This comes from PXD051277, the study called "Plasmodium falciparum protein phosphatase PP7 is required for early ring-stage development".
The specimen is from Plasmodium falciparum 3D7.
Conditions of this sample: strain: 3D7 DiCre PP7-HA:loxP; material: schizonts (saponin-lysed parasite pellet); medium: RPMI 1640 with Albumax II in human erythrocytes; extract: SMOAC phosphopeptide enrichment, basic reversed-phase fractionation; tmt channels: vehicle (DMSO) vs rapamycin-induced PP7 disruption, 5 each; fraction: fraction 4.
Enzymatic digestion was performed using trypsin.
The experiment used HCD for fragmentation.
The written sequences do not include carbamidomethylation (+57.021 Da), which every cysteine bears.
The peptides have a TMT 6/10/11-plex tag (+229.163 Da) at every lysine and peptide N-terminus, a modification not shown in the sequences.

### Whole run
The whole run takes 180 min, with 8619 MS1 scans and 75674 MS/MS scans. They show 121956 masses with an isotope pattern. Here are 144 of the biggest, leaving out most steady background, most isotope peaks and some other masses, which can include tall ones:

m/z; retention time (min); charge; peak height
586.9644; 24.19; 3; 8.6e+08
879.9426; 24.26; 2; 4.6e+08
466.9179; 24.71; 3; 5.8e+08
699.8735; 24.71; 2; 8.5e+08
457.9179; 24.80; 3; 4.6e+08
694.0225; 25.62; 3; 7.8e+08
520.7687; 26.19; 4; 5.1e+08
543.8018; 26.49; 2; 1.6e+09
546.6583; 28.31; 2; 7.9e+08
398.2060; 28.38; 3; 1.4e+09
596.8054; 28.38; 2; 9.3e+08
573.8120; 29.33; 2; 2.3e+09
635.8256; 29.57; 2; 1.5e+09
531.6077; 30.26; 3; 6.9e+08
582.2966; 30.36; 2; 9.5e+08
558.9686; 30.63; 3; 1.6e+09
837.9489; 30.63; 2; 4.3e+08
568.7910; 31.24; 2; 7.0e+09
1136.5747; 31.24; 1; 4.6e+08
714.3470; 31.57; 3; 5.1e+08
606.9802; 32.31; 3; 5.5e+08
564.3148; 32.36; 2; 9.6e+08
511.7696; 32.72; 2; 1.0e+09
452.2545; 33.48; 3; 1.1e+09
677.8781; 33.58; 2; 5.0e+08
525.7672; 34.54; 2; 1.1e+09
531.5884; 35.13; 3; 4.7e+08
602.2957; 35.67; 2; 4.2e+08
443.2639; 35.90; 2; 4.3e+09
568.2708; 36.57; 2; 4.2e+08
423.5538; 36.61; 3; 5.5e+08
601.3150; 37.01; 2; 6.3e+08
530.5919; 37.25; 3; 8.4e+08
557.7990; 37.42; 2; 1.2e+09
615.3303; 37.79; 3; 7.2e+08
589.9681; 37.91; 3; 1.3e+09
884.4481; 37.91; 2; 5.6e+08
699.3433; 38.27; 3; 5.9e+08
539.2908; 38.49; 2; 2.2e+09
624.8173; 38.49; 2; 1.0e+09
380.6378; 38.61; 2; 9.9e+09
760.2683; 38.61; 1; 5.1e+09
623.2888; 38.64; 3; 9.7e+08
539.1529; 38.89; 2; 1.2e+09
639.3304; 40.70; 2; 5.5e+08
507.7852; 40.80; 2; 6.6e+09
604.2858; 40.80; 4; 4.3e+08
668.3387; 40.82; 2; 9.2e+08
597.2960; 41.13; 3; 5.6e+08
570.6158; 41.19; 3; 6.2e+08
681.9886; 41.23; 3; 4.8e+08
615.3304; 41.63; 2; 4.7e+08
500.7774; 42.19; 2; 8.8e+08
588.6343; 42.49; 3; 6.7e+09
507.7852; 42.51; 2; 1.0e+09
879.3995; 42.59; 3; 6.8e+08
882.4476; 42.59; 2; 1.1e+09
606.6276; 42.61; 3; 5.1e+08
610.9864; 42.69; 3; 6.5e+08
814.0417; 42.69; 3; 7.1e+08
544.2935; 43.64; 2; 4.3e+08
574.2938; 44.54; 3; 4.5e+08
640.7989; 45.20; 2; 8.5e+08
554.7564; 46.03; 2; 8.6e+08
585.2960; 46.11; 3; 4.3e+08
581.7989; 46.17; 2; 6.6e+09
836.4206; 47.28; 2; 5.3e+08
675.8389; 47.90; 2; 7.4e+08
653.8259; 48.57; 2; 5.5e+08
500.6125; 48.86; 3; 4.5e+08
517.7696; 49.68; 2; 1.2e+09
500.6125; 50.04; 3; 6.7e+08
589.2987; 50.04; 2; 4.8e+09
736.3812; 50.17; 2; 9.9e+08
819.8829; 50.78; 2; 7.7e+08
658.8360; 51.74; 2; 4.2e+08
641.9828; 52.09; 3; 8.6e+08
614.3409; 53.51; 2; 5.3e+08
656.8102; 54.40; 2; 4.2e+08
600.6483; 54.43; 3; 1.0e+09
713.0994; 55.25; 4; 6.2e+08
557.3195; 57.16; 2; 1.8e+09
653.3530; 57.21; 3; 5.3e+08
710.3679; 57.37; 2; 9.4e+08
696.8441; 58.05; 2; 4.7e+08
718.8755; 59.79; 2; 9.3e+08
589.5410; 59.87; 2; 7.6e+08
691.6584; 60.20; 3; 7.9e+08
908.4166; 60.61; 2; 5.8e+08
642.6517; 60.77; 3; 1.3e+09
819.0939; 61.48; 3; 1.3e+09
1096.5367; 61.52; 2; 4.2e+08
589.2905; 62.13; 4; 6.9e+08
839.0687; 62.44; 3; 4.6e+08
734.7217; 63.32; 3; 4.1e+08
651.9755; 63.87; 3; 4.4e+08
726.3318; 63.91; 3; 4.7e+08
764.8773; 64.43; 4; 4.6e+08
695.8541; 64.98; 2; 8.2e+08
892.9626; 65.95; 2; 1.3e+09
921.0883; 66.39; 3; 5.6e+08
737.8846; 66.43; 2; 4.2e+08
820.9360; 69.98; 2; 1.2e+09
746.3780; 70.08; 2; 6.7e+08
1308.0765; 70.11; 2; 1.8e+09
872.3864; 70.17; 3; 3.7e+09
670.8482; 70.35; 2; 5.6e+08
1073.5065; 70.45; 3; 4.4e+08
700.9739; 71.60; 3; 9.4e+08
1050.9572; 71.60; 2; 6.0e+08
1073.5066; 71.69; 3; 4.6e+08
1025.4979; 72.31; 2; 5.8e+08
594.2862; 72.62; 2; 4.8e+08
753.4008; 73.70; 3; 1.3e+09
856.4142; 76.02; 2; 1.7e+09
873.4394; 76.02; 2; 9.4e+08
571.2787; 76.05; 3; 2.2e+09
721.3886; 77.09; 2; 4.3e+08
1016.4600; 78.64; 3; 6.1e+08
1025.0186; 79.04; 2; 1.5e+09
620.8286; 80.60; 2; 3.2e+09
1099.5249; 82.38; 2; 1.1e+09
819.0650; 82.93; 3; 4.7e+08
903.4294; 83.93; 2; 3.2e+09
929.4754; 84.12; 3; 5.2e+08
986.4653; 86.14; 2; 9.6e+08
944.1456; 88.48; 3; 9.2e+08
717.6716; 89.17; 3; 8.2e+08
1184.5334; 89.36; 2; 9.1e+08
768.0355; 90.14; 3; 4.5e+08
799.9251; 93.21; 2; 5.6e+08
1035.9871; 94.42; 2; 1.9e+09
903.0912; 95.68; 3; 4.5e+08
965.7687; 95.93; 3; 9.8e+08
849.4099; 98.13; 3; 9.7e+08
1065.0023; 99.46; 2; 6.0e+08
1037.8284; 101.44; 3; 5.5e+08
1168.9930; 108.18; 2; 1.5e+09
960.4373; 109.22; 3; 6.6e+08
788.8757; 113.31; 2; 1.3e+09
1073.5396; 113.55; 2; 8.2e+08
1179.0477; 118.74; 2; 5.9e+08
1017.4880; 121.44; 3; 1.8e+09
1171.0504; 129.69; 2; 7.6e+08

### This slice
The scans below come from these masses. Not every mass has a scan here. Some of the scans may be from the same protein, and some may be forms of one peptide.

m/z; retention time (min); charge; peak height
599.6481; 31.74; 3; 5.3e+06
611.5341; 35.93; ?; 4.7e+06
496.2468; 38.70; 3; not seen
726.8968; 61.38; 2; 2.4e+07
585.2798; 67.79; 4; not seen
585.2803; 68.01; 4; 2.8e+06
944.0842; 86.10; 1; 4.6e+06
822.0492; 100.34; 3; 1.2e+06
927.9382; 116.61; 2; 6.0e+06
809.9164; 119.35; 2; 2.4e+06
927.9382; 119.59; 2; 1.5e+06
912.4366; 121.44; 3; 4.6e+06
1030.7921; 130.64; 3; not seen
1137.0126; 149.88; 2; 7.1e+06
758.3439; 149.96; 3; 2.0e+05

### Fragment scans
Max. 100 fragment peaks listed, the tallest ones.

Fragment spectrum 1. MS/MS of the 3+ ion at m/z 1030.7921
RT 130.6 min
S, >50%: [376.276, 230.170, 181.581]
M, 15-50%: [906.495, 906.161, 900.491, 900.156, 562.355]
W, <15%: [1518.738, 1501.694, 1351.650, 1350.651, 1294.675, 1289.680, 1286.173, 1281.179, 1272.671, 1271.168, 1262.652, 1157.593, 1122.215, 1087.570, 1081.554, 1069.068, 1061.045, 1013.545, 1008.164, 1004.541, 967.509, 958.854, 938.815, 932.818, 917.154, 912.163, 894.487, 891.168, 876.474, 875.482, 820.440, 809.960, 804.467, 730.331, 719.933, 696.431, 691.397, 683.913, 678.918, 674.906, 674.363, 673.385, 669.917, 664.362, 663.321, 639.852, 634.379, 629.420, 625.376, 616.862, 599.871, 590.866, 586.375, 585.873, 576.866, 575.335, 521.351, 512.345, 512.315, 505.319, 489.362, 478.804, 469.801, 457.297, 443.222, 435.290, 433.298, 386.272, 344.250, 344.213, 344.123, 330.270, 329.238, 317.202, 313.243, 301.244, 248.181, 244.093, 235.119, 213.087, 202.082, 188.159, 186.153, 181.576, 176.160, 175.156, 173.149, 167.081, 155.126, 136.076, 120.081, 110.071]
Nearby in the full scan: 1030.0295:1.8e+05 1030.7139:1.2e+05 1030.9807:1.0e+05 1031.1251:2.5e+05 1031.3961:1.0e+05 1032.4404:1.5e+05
Matched peaks:
* 230.170 = intact tag
* 376.276 = y1+
* 562.355 = y2+
* 691.397 = y3+
* 386.272 = b1+
* 967.509 = y5+
* 673.385 = y3-H2O+
* 1081.554 = y6+
* 512.315 = b3-H3PO4+
* 820.440 = y4+
* 120.081 = imm. F
* 435.290 = b4-H3PO4++
* 639.852 = b7-H3PO4++
* 1351.650 = y9-H3PO4+ 13C
* 1350.651 = y9-H3PO4+
* 575.335 = b6-H3PO4++
Possible identities:
#1 RGS[Phospho]KS[Phospho]IES[Phospho]VAS[Phospho]ENFEEWK | strong

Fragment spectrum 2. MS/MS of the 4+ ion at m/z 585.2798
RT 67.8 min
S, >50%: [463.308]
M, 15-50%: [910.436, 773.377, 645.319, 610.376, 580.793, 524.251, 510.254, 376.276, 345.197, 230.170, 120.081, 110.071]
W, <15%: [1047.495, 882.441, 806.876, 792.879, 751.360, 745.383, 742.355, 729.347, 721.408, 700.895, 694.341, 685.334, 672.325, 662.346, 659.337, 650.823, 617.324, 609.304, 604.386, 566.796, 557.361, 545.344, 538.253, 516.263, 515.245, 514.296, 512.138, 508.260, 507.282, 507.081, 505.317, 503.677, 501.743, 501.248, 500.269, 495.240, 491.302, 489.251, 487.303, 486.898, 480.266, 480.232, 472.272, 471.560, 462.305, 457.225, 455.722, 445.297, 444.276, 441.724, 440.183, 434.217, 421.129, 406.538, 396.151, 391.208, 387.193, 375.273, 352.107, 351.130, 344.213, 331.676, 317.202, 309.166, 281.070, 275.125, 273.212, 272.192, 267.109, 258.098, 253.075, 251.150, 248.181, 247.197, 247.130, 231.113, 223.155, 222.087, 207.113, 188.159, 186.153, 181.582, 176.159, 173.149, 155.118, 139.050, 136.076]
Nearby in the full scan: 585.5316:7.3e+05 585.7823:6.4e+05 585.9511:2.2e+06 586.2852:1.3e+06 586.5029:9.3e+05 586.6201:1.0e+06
Matched peaks:
* 463.308 = y2+
* 230.170 = intact tag
* 120.081 = imm. F
* 376.276 = y1+
* 110.071 = imm. H
* 610.376 = y3+
* 524.251 = b6++
* 773.377 = b4+
* 910.436 = b5+
* 645.319 = b3+
* 345.197 = b1+
* 580.793 = b7++
* 609.304 = b8++
* 508.260 = b2+
* 455.722 = b5++
* 882.441 = a5+
* 251.150 = int HL
* 617.324 = a3+
* 650.823 = b9-H3PO4++
* 387.193 = b4++
* 512.138 = int T[Phospho]SNE
* 745.383 = a4+
* 445.297 = y2-H2O+
* 480.266 = a2+
* 275.125 = int HH
* 136.076 = imm. Y
* 406.538 = b8+++
* 223.155 = y2-H2O++
* 751.360 = b11-H3PO4++
* 721.408 = y4-H2O+
* 1047.495 = b6+
* 515.245 = b6-H2O++
* 247.130 = int HH-CO
* 694.341 = b10-H3PO4++
* 317.202 = a1+
Possible identities:
#1 DYHQHHLGT[Phospho]SNEFSK | strong
#2 DYHQHHLGTS[Phospho]NEFSK | very weak
The fragments leave the site open.

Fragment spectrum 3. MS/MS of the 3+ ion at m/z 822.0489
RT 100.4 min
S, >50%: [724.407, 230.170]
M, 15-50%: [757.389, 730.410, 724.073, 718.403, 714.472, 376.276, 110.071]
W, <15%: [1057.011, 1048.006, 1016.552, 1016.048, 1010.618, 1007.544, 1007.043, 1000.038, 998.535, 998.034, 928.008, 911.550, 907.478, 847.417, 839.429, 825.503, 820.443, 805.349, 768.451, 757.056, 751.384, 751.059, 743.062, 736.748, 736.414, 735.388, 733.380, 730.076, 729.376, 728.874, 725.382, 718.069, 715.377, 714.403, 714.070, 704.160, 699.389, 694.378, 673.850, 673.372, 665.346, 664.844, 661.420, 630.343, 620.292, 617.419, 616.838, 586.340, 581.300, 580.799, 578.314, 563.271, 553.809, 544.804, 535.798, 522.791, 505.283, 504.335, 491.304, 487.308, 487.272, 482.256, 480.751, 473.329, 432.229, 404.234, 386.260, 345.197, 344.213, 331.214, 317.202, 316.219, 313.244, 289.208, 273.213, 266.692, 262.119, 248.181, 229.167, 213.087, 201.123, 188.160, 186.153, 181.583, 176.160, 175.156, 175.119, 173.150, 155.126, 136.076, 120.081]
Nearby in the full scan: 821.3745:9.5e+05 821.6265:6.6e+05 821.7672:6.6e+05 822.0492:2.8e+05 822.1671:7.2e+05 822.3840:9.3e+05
Matched peaks:
* 230.170 = intact tag
* 376.276 = y1+
* 714.472 = y4+
* 504.335 = y2+
* 317.202 = b1+
* 120.081 = imm. F
* 487.272 = b3-H2O+
* 404.234 = b2+
* 505.283 = b3+
* 673.372 = b5-H3PO4+
* 911.550 = y6-H3PO4+
* 617.419 = y3+
* 487.308 = y2-NH3+
* 289.208 = a1+
* 586.340 = b4-H2O+
* 1010.618 = y7-H3PO4+
* 820.443 = b6-H3PO4+
* 825.503 = y5-NH3+
Possible identities:
#1 SSTVS[Phospho]FS[Phospho]RDVS[Phospho]QPLQK | moderate
#2 SST[Phospho]VSFS[Phospho]RDVS[Phospho]QPLQK | very weak
The fragments leave the site open.

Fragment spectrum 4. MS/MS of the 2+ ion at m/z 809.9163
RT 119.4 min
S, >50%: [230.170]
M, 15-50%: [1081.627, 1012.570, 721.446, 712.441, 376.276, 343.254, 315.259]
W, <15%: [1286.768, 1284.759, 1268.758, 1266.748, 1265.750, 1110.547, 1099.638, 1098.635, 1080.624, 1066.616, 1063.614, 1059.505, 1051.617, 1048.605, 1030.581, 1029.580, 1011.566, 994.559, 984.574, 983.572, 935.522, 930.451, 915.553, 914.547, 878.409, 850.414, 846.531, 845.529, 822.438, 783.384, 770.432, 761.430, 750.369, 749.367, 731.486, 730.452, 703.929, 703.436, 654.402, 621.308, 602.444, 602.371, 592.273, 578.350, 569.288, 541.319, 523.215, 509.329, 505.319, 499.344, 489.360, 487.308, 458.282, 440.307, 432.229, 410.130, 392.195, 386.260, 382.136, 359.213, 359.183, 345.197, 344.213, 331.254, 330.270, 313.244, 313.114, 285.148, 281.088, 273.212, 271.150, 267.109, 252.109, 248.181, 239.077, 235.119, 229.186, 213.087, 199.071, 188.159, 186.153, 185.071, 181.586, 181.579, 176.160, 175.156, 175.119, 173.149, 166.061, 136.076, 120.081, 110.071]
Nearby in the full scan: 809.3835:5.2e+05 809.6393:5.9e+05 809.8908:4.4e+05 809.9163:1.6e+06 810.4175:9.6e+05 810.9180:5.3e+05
Matched peaks:
* 230.170 = intact tag
* 343.254 = b1+
* 376.276 = y1+
* 315.259 = a1+
* 489.360 = y2+
* 602.444 = y3+
* 914.547 = y6-H3PO4+
* 509.329 = b3-H3PO4+
* 440.307 = b2+
* 731.486 = y4+
* 845.529 = y5+
Possible identities:
#1 LPS[Phospho]S[Phospho]NELIK | very strong

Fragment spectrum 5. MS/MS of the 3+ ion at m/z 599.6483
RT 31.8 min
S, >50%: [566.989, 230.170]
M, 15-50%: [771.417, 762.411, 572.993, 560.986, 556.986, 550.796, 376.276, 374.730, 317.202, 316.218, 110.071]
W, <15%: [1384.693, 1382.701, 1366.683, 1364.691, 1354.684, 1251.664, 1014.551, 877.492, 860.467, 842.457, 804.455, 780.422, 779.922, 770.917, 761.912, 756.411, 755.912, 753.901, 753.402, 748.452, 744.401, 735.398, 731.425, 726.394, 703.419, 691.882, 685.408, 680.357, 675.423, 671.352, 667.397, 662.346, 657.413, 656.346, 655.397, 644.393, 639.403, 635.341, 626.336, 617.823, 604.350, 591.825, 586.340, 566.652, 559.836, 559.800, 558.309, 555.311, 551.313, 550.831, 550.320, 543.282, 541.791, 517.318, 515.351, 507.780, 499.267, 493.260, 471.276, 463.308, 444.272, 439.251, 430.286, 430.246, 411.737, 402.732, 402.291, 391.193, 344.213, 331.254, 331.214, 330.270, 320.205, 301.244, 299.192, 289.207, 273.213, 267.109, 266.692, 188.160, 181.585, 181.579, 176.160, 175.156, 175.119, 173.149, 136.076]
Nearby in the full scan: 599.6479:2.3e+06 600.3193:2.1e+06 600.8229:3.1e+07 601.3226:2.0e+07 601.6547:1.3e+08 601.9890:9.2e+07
Matched peaks:
* 566.989 = prec-H3PO4+++
* 230.170 = intact tag
* 110.071 = imm. H
* 376.276 = y1+
* 317.202 = b1+
* 374.730 = y4++
* 731.425 = y4-NH3+
* 685.408 = b5-H3PO4+
* 586.340 = b4-H3PO4+
* 430.286 = b2+
* 860.467 = y5-NH3+
* 266.692 = y2++
* 662.346 = b10-H3PO4++
* 402.291 = a2+
* 507.780 = y6++
* 289.207 = a1+
* 517.318 = b3+
* 635.341 = y9-H3PO4++
* 1014.551 = y6+
* 644.393 = y3-NH3+
* 515.351 = y2-NH3+
* 877.492 = y5+
* 499.267 = y6-NH3++
* 411.737 = b6-H3PO4++
* 331.214 = y3++
* 748.452 = y4+
* 591.825 = y8-H3PO4++
* 439.251 = y5++
* 691.882 = y10-H3PO4++
* 430.246 = y5-H2O++
Possible identities:
#1 SISS[Phospho]VHESERK | very strong

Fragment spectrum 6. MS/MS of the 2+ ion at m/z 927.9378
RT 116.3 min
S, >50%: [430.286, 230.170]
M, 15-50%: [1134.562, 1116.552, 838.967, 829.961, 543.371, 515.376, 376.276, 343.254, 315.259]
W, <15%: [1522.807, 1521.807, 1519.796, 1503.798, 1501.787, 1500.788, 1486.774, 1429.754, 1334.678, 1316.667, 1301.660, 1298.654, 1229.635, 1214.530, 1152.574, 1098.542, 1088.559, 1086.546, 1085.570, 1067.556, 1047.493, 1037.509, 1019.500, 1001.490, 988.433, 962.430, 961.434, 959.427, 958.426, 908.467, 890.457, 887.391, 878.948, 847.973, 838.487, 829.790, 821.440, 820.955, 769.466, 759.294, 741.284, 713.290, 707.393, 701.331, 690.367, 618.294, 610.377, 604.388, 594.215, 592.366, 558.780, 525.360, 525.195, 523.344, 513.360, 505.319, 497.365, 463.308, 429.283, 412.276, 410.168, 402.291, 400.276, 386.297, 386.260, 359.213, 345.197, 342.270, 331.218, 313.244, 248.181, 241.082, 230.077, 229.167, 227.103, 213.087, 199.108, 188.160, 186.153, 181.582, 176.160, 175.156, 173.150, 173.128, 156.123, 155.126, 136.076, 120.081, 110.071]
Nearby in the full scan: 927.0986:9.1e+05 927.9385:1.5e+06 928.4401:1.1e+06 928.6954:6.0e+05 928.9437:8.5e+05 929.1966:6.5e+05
Matched peaks:
* 230.170 = intact tag
* 430.286 = b2+
* 543.371 = b3+
* 343.254 = b1+
* 515.376 = a3+
* 376.276 = y1+
* 315.259 = a1+
* 412.276 = b2-H2O+
* 592.366 = y3-H3PO4+
* 525.360 = b3-H2O+
* 523.344 = y2+
* 402.291 = a2+
* 707.393 = y4-H3PO4+
* 821.440 = y5-H3PO4+
* 769.466 = b5+
* 1067.556 = b8-H3PO4+
* 838.487 = b6-H3PO4+
* 1214.530 = y8-H3PO4+
* 878.948 = prec-H3PO4++
* 199.108 = int PE-CO
* 120.081 = imm. F
* 230.077 = int ND
* 988.433 = y6-H3PO4+
* 227.103 = int PE
Possible identities:
#1 ISIPES[Phospho]NDS[Phospho]FK | strong

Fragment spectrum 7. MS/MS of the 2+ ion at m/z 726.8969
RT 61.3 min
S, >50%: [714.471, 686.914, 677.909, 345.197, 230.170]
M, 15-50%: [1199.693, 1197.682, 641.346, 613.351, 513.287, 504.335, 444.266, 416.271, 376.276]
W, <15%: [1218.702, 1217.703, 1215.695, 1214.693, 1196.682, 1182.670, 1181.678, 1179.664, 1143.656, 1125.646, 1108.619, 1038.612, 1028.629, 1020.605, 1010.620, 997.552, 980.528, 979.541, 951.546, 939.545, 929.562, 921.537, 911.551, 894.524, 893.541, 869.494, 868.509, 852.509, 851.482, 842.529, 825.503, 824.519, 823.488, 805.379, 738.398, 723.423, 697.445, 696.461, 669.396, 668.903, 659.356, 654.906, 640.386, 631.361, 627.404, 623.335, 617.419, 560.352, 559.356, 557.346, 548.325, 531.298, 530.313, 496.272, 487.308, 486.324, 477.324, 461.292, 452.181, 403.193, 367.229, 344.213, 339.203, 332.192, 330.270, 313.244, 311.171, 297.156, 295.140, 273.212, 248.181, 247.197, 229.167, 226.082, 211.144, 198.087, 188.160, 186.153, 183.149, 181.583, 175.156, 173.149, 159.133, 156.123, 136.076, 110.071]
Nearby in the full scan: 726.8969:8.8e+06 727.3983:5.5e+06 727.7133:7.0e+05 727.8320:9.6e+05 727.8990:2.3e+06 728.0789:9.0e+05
Matched peaks:
* 677.909 = prec-H3PO4++
* 230.170 = intact tag
* 345.197 = b1+
* 714.471 = y4+
* 376.276 = y1+
* 641.346 = b4-H3PO4+
* 513.287 = b3-H3PO4+
* 504.335 = y2+
* 444.266 = b2+
* 416.271 = a2+
* 911.551 = y6-H3PO4+
* 1010.620 = y7-H3PO4+
* 851.482 = b6-H3PO4+
* 617.419 = y3+
* 979.541 = b7-H3PO4+
* 825.503 = y5-NH3+
* 487.308 = y2-NH3+
* 842.529 = y5+
* 738.398 = b5-H3PO4+
* 339.203 = int QPL
* 183.149 = int PL-CO
* 486.324 = y2-H2O+
* 696.461 = y4-H2O+
* 211.144 = int PL
* 697.445 = y4-NH3+
Possible identities:
#1 DVS[Phospho]QPLQK | very strong

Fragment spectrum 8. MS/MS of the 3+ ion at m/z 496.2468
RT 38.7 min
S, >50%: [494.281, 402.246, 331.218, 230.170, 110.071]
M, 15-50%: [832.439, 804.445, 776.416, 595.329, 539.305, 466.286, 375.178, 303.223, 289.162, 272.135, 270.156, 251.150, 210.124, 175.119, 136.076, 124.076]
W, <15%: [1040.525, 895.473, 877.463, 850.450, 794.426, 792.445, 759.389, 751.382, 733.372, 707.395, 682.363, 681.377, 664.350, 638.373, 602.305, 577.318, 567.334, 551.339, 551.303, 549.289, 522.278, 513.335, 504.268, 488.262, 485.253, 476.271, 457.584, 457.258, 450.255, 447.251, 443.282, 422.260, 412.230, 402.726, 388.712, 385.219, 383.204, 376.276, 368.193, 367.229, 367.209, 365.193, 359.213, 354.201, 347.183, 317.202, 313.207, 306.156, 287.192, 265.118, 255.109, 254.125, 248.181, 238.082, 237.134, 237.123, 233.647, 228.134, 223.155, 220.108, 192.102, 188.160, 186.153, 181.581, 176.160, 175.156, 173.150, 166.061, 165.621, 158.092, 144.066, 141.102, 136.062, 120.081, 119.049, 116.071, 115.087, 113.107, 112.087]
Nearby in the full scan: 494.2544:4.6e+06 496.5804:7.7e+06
Matched peaks:
* 110.071 = imm. H
* 402.246 = y3+
* 331.218 = b1+
* 494.281 = b2+
* 230.170 = intact tag
* 539.305 = y4+
* 136.076 = imm. Y
* 595.329 = b3+
* 175.119 = y1+
* 270.156 = y4++
* 289.162 = y2+
* 466.286 = a2+
* 251.150 = int HL
* 272.135 = y2-NH3+
* 303.223 = a1+
* 223.155 = int HL-CO
* 567.334 = a3+
* 751.382 = b5-H3PO4+
* 385.219 = y3-NH3+
* 664.350 = b4-H2O+
* 577.318 = b3-H2O+
* 522.278 = y4-NH3+
* 476.271 = b2-H2O+
* 237.123 = int YT-CO
* 158.092 = y1-NH3+
* 638.373 = y5+
* 112.087 = imm. R-NH3
* 228.134 = int LN
* 707.395 = y6-H3PO4+
* 850.450 = b6-H3PO4+
* 237.134 = int VH
* 265.118 = int YT
* 354.201 = y6-H3PO4++
* 365.193 = int HLN
* 794.426 = y7-H3PO4+
* 895.473 = y8-H3PO4+
* 682.363 = b4+
Possible identities:
#1 TYTSS[Phospho]VHLNR | very strong

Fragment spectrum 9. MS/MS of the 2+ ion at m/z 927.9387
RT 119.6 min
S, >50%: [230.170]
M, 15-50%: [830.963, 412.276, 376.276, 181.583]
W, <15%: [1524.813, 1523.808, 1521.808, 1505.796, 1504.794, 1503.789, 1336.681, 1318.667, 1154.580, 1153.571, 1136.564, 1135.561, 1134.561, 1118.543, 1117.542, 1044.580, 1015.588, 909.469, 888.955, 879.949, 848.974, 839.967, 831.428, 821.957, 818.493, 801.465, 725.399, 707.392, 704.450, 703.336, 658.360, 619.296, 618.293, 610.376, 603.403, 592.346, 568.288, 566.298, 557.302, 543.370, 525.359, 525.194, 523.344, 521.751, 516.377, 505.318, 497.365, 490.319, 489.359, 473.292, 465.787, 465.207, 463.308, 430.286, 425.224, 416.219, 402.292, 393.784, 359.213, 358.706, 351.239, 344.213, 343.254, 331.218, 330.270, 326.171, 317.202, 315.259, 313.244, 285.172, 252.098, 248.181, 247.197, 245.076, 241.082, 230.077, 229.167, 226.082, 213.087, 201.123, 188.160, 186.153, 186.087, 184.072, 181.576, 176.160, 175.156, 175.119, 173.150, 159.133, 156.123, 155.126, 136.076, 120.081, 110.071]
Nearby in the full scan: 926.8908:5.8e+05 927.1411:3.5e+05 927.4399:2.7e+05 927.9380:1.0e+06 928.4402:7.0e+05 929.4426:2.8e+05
Same precursor as scan 6, but 3 min later. A modification may sit on another residue here, which would move the fragments between the two sites. Recurring here: scan 6's b1+, y1+ and y2+.
Matched peaks:
* 230.170 = intact tag
* 376.276 = y1+
* 412.276 = b2-H3PO4+
* 343.254 = b1+
* 525.359 = b3-H3PO4+
* 315.259 = a1+
* 610.376 = y3+
* 120.081 = imm. F
* 1134.561 = y8-H3PO4+
* 831.428 = b5-H2O+
* 523.344 = y2+
* 725.399 = y4+
* 707.392 = y4-H2O+
Possible identities:
#1 IS[Phospho]IPES[Phospho]NDSFK | very strong

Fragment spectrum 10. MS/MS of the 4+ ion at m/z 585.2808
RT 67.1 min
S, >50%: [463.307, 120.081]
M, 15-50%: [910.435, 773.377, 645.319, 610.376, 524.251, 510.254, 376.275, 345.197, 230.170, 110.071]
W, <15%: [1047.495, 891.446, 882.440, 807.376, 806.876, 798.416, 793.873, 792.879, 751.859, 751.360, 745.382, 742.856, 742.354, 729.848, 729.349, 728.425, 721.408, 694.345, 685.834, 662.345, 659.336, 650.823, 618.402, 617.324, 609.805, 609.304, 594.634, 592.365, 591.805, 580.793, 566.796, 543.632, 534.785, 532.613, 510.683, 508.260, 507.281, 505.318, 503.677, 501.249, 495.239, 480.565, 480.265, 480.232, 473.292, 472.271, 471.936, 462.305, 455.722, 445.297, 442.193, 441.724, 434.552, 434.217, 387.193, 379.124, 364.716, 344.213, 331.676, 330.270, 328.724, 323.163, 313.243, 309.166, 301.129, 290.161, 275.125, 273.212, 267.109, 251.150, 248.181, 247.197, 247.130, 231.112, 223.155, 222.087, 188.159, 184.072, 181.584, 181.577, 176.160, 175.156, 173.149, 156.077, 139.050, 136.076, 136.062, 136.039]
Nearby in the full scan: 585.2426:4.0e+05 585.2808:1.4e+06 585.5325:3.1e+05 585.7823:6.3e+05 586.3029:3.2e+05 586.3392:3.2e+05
Same precursor as scan 2. Shared peaks include that scan's b5++, b6+, b6++, b7++, b8++, y1+, y2+ and y3+.
Matched peaks:
* 463.307 = y2+
* 120.081 = imm. F
* 230.170 = intact tag
* 376.275 = y1+
* 110.071 = imm. H
* 610.376 = y3+
* 524.251 = b6++
* 773.377 = b4+
* 345.197 = b1+
* 645.319 = b3+
* 910.435 = b5+
* 508.260 = b2+
* 609.805 = b8++ 13C
* 609.304 = b8++
* 455.722 = b5++
* 580.793 = b7++
* 251.150 = int HL
* 617.324 = a3+
* 650.823 = b9-H3PO4++
* 882.440 = a5+
* 798.416 = y12-H3PO4++
* 223.155 = y2-H2O++
* 480.265 = a2+
* 387.193 = b4++
* 136.076 = imm. Y
* 247.130 = int HH-CO
* 745.382 = a4+
* 275.125 = int HH
* 721.408 = y4-H2O+
* 445.297 = y2-H2O+
* 1047.495 = b6+
* 751.859 = b11-H3PO4++ 13C
* 592.365 = y3-H2O+
* 751.360 = b11-H3PO4++
* 694.345 = b10-H3PO4++
* 323.163 = b3++
* 301.129 = int YH
Possible identities:
#1 DYHQHHLGT[Phospho]SNEFSK | moderate
#2 DYHQHHLGTS[Phospho]NEFSK | very weak
The fragments leave the site open.

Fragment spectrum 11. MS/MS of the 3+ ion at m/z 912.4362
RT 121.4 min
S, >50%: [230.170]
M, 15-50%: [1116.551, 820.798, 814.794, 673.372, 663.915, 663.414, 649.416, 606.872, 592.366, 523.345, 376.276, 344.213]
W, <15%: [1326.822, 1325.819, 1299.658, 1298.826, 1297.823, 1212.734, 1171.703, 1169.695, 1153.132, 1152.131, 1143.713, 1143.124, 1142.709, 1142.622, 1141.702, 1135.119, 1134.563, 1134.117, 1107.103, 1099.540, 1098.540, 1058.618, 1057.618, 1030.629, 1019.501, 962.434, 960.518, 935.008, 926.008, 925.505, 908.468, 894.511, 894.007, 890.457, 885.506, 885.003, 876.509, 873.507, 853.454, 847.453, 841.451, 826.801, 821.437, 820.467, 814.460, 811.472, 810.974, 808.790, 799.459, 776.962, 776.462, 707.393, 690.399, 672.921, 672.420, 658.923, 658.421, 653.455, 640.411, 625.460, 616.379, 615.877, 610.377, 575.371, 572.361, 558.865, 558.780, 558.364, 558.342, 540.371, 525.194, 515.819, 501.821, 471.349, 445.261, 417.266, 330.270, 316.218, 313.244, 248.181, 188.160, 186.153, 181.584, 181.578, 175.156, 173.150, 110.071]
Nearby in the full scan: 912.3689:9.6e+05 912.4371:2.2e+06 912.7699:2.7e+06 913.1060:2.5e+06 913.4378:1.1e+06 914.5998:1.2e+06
Matched peaks:
* 230.170 = intact tag
* 673.372 = b4+
* 606.872 = b7-H3PO4++
* 663.915 = b8-H3PO4++ 13C
* 376.276 = y1+
* 663.414 = b8-H3PO4++
* 523.345 = y2+
* 592.366 = y3-H3PO4+
* 344.213 = b1+
* 515.819 = b5++
* 445.261 = b2+
* 572.361 = b6++
* 1326.822 = b8-H3PO4+ 13C
* 707.393 = y4-H3PO4+
* 1143.713 = b6+
* 1212.734 = b7-H3PO4+
* 1325.819 = b8-H3PO4+
* 776.962 = b10-H3PO4++ 13C
* 316.218 = a1+
* 776.462 = b10-H3PO4++
* 1030.629 = b5+
* 821.437 = y5-H3PO4+
* 417.266 = a2+
* 558.342 = b3+
Possible identities:
#1 NTLDKIS[Phospho]IPES[Phospho]NDS[Phospho]FK | very strong

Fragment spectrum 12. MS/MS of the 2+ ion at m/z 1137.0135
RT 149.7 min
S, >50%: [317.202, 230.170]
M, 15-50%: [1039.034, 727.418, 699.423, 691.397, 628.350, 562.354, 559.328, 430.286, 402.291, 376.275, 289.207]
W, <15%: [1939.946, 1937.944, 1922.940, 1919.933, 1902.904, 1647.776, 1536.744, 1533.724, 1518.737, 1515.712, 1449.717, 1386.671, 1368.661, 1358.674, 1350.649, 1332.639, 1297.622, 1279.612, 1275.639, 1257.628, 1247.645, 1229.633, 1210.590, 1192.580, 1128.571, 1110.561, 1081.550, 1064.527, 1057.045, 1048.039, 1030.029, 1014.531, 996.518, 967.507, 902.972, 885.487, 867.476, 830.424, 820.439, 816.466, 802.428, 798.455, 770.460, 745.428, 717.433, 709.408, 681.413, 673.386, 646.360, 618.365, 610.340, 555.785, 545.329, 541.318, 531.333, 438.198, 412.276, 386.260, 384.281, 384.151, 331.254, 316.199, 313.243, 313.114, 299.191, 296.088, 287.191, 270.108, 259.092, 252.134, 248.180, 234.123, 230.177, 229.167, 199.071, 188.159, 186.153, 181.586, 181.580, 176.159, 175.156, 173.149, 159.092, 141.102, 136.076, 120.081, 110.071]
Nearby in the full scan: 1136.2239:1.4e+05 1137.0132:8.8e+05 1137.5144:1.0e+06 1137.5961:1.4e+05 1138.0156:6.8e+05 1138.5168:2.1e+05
Relative to scan 1, this peptide measures about 817.34 Da lighter. Recurring here: scan 1's y1+, y2+, y3+, y4+, y5+ and y6+.
Matched peaks:
* 230.170 = intact tag
* 317.202 = b1+
* 376.275 = y1+
* 562.354 = y2+
* 628.350 = b4-H3PO4+
* 559.328 = b3+
* 430.286 = b2+
* 402.291 = a2+
* 727.418 = b5-H3PO4+
* 691.397 = y3+
* 289.207 = a1+
* 798.455 = b6-H3PO4+
* 531.333 = a3+
* 820.439 = y4+
* 1350.649 = y9-H3PO4+
* 967.507 = y5+
* 1081.550 = y6+
* 1279.612 = y8-H3PO4+
* 673.386 = y3-H2O+
* 412.276 = b2-H2O+
* 159.092 = imm. W
* 802.428 = y4-H2O+
* 1210.590 = y7+
* 120.081 = imm. F
* 1449.717 = y10-H3PO4+
* 541.318 = b3-H2O+
* 1064.527 = y6-NH3+
* 1192.580 = y7-H2O+
* 259.092 = int EE
* 545.329 = y2-NH3+
Possible identities:
#1 SIES[Phospho]VAS[Phospho]ENFEEWK | very strong

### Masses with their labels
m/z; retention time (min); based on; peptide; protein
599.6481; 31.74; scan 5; SISS[Phospho]VHESERK; Uncharacterized protein (Q8IBV5)
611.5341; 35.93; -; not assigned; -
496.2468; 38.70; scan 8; TYTSS[Phospho]VHLNR; Uncharacterized protein (Q8IBV5)
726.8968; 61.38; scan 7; DVS[Phospho]QPLQK; Uncharacterized protein (Q8IBV5)
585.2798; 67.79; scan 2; DYHQHHLGT[Phospho]SNEFSK (site uncertain); Uncharacterized protein (Q8IBV5)
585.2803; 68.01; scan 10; DYHQHHLGT[Phospho]SNEFSK (site uncertain); Uncharacterized protein (Q8IBV5)
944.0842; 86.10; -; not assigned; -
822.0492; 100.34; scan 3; SSTVS[Phospho]FS[Phospho]RDVS[Phospho]QPLQK (site uncertain); Uncharacterized protein (Q8IBV5)
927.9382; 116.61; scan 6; ISIPES[Phospho]NDS[Phospho]FK; Uncharacterized protein (Q8IBV5)
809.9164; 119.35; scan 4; LPS[Phospho]S[Phospho]NELIK; Uncharacterized protein (Q8IBV5)
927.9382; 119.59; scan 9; IS[Phospho]IPES[Phospho]NDSFK; Uncharacterized protein (Q8IBV5)
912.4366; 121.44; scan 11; NTLDKIS[Phospho]IPES[Phospho]NDS[Phospho]FK; Uncharacterized protein (Q8IBV5)
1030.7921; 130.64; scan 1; RGS[Phospho]KS[Phospho]IES[Phospho]VAS[Phospho]ENFEEWK; Uncharacterized protein (Q8IBV5)
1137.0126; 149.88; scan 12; SIES[Phospho]VAS[Phospho]ENFEEWK; Uncharacterized protein (Q8IBV5)
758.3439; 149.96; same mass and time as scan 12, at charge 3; SIES[Phospho]VAS[Phospho]ENFEEWK; Uncharacterized protein (Q8IBV5)

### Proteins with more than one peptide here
- Scans 1, 2, 3, 4, 5, 6, 7, 8, 9, 10, 11 and 12: 10 peptides of Uncharacterized protein (PF3D7_0714200, Q8IBV5). These scans cover residues 189-204, 229-239, 324-339, 344-358, 440-449, 507-515 and 688-705 of its 1361 residues.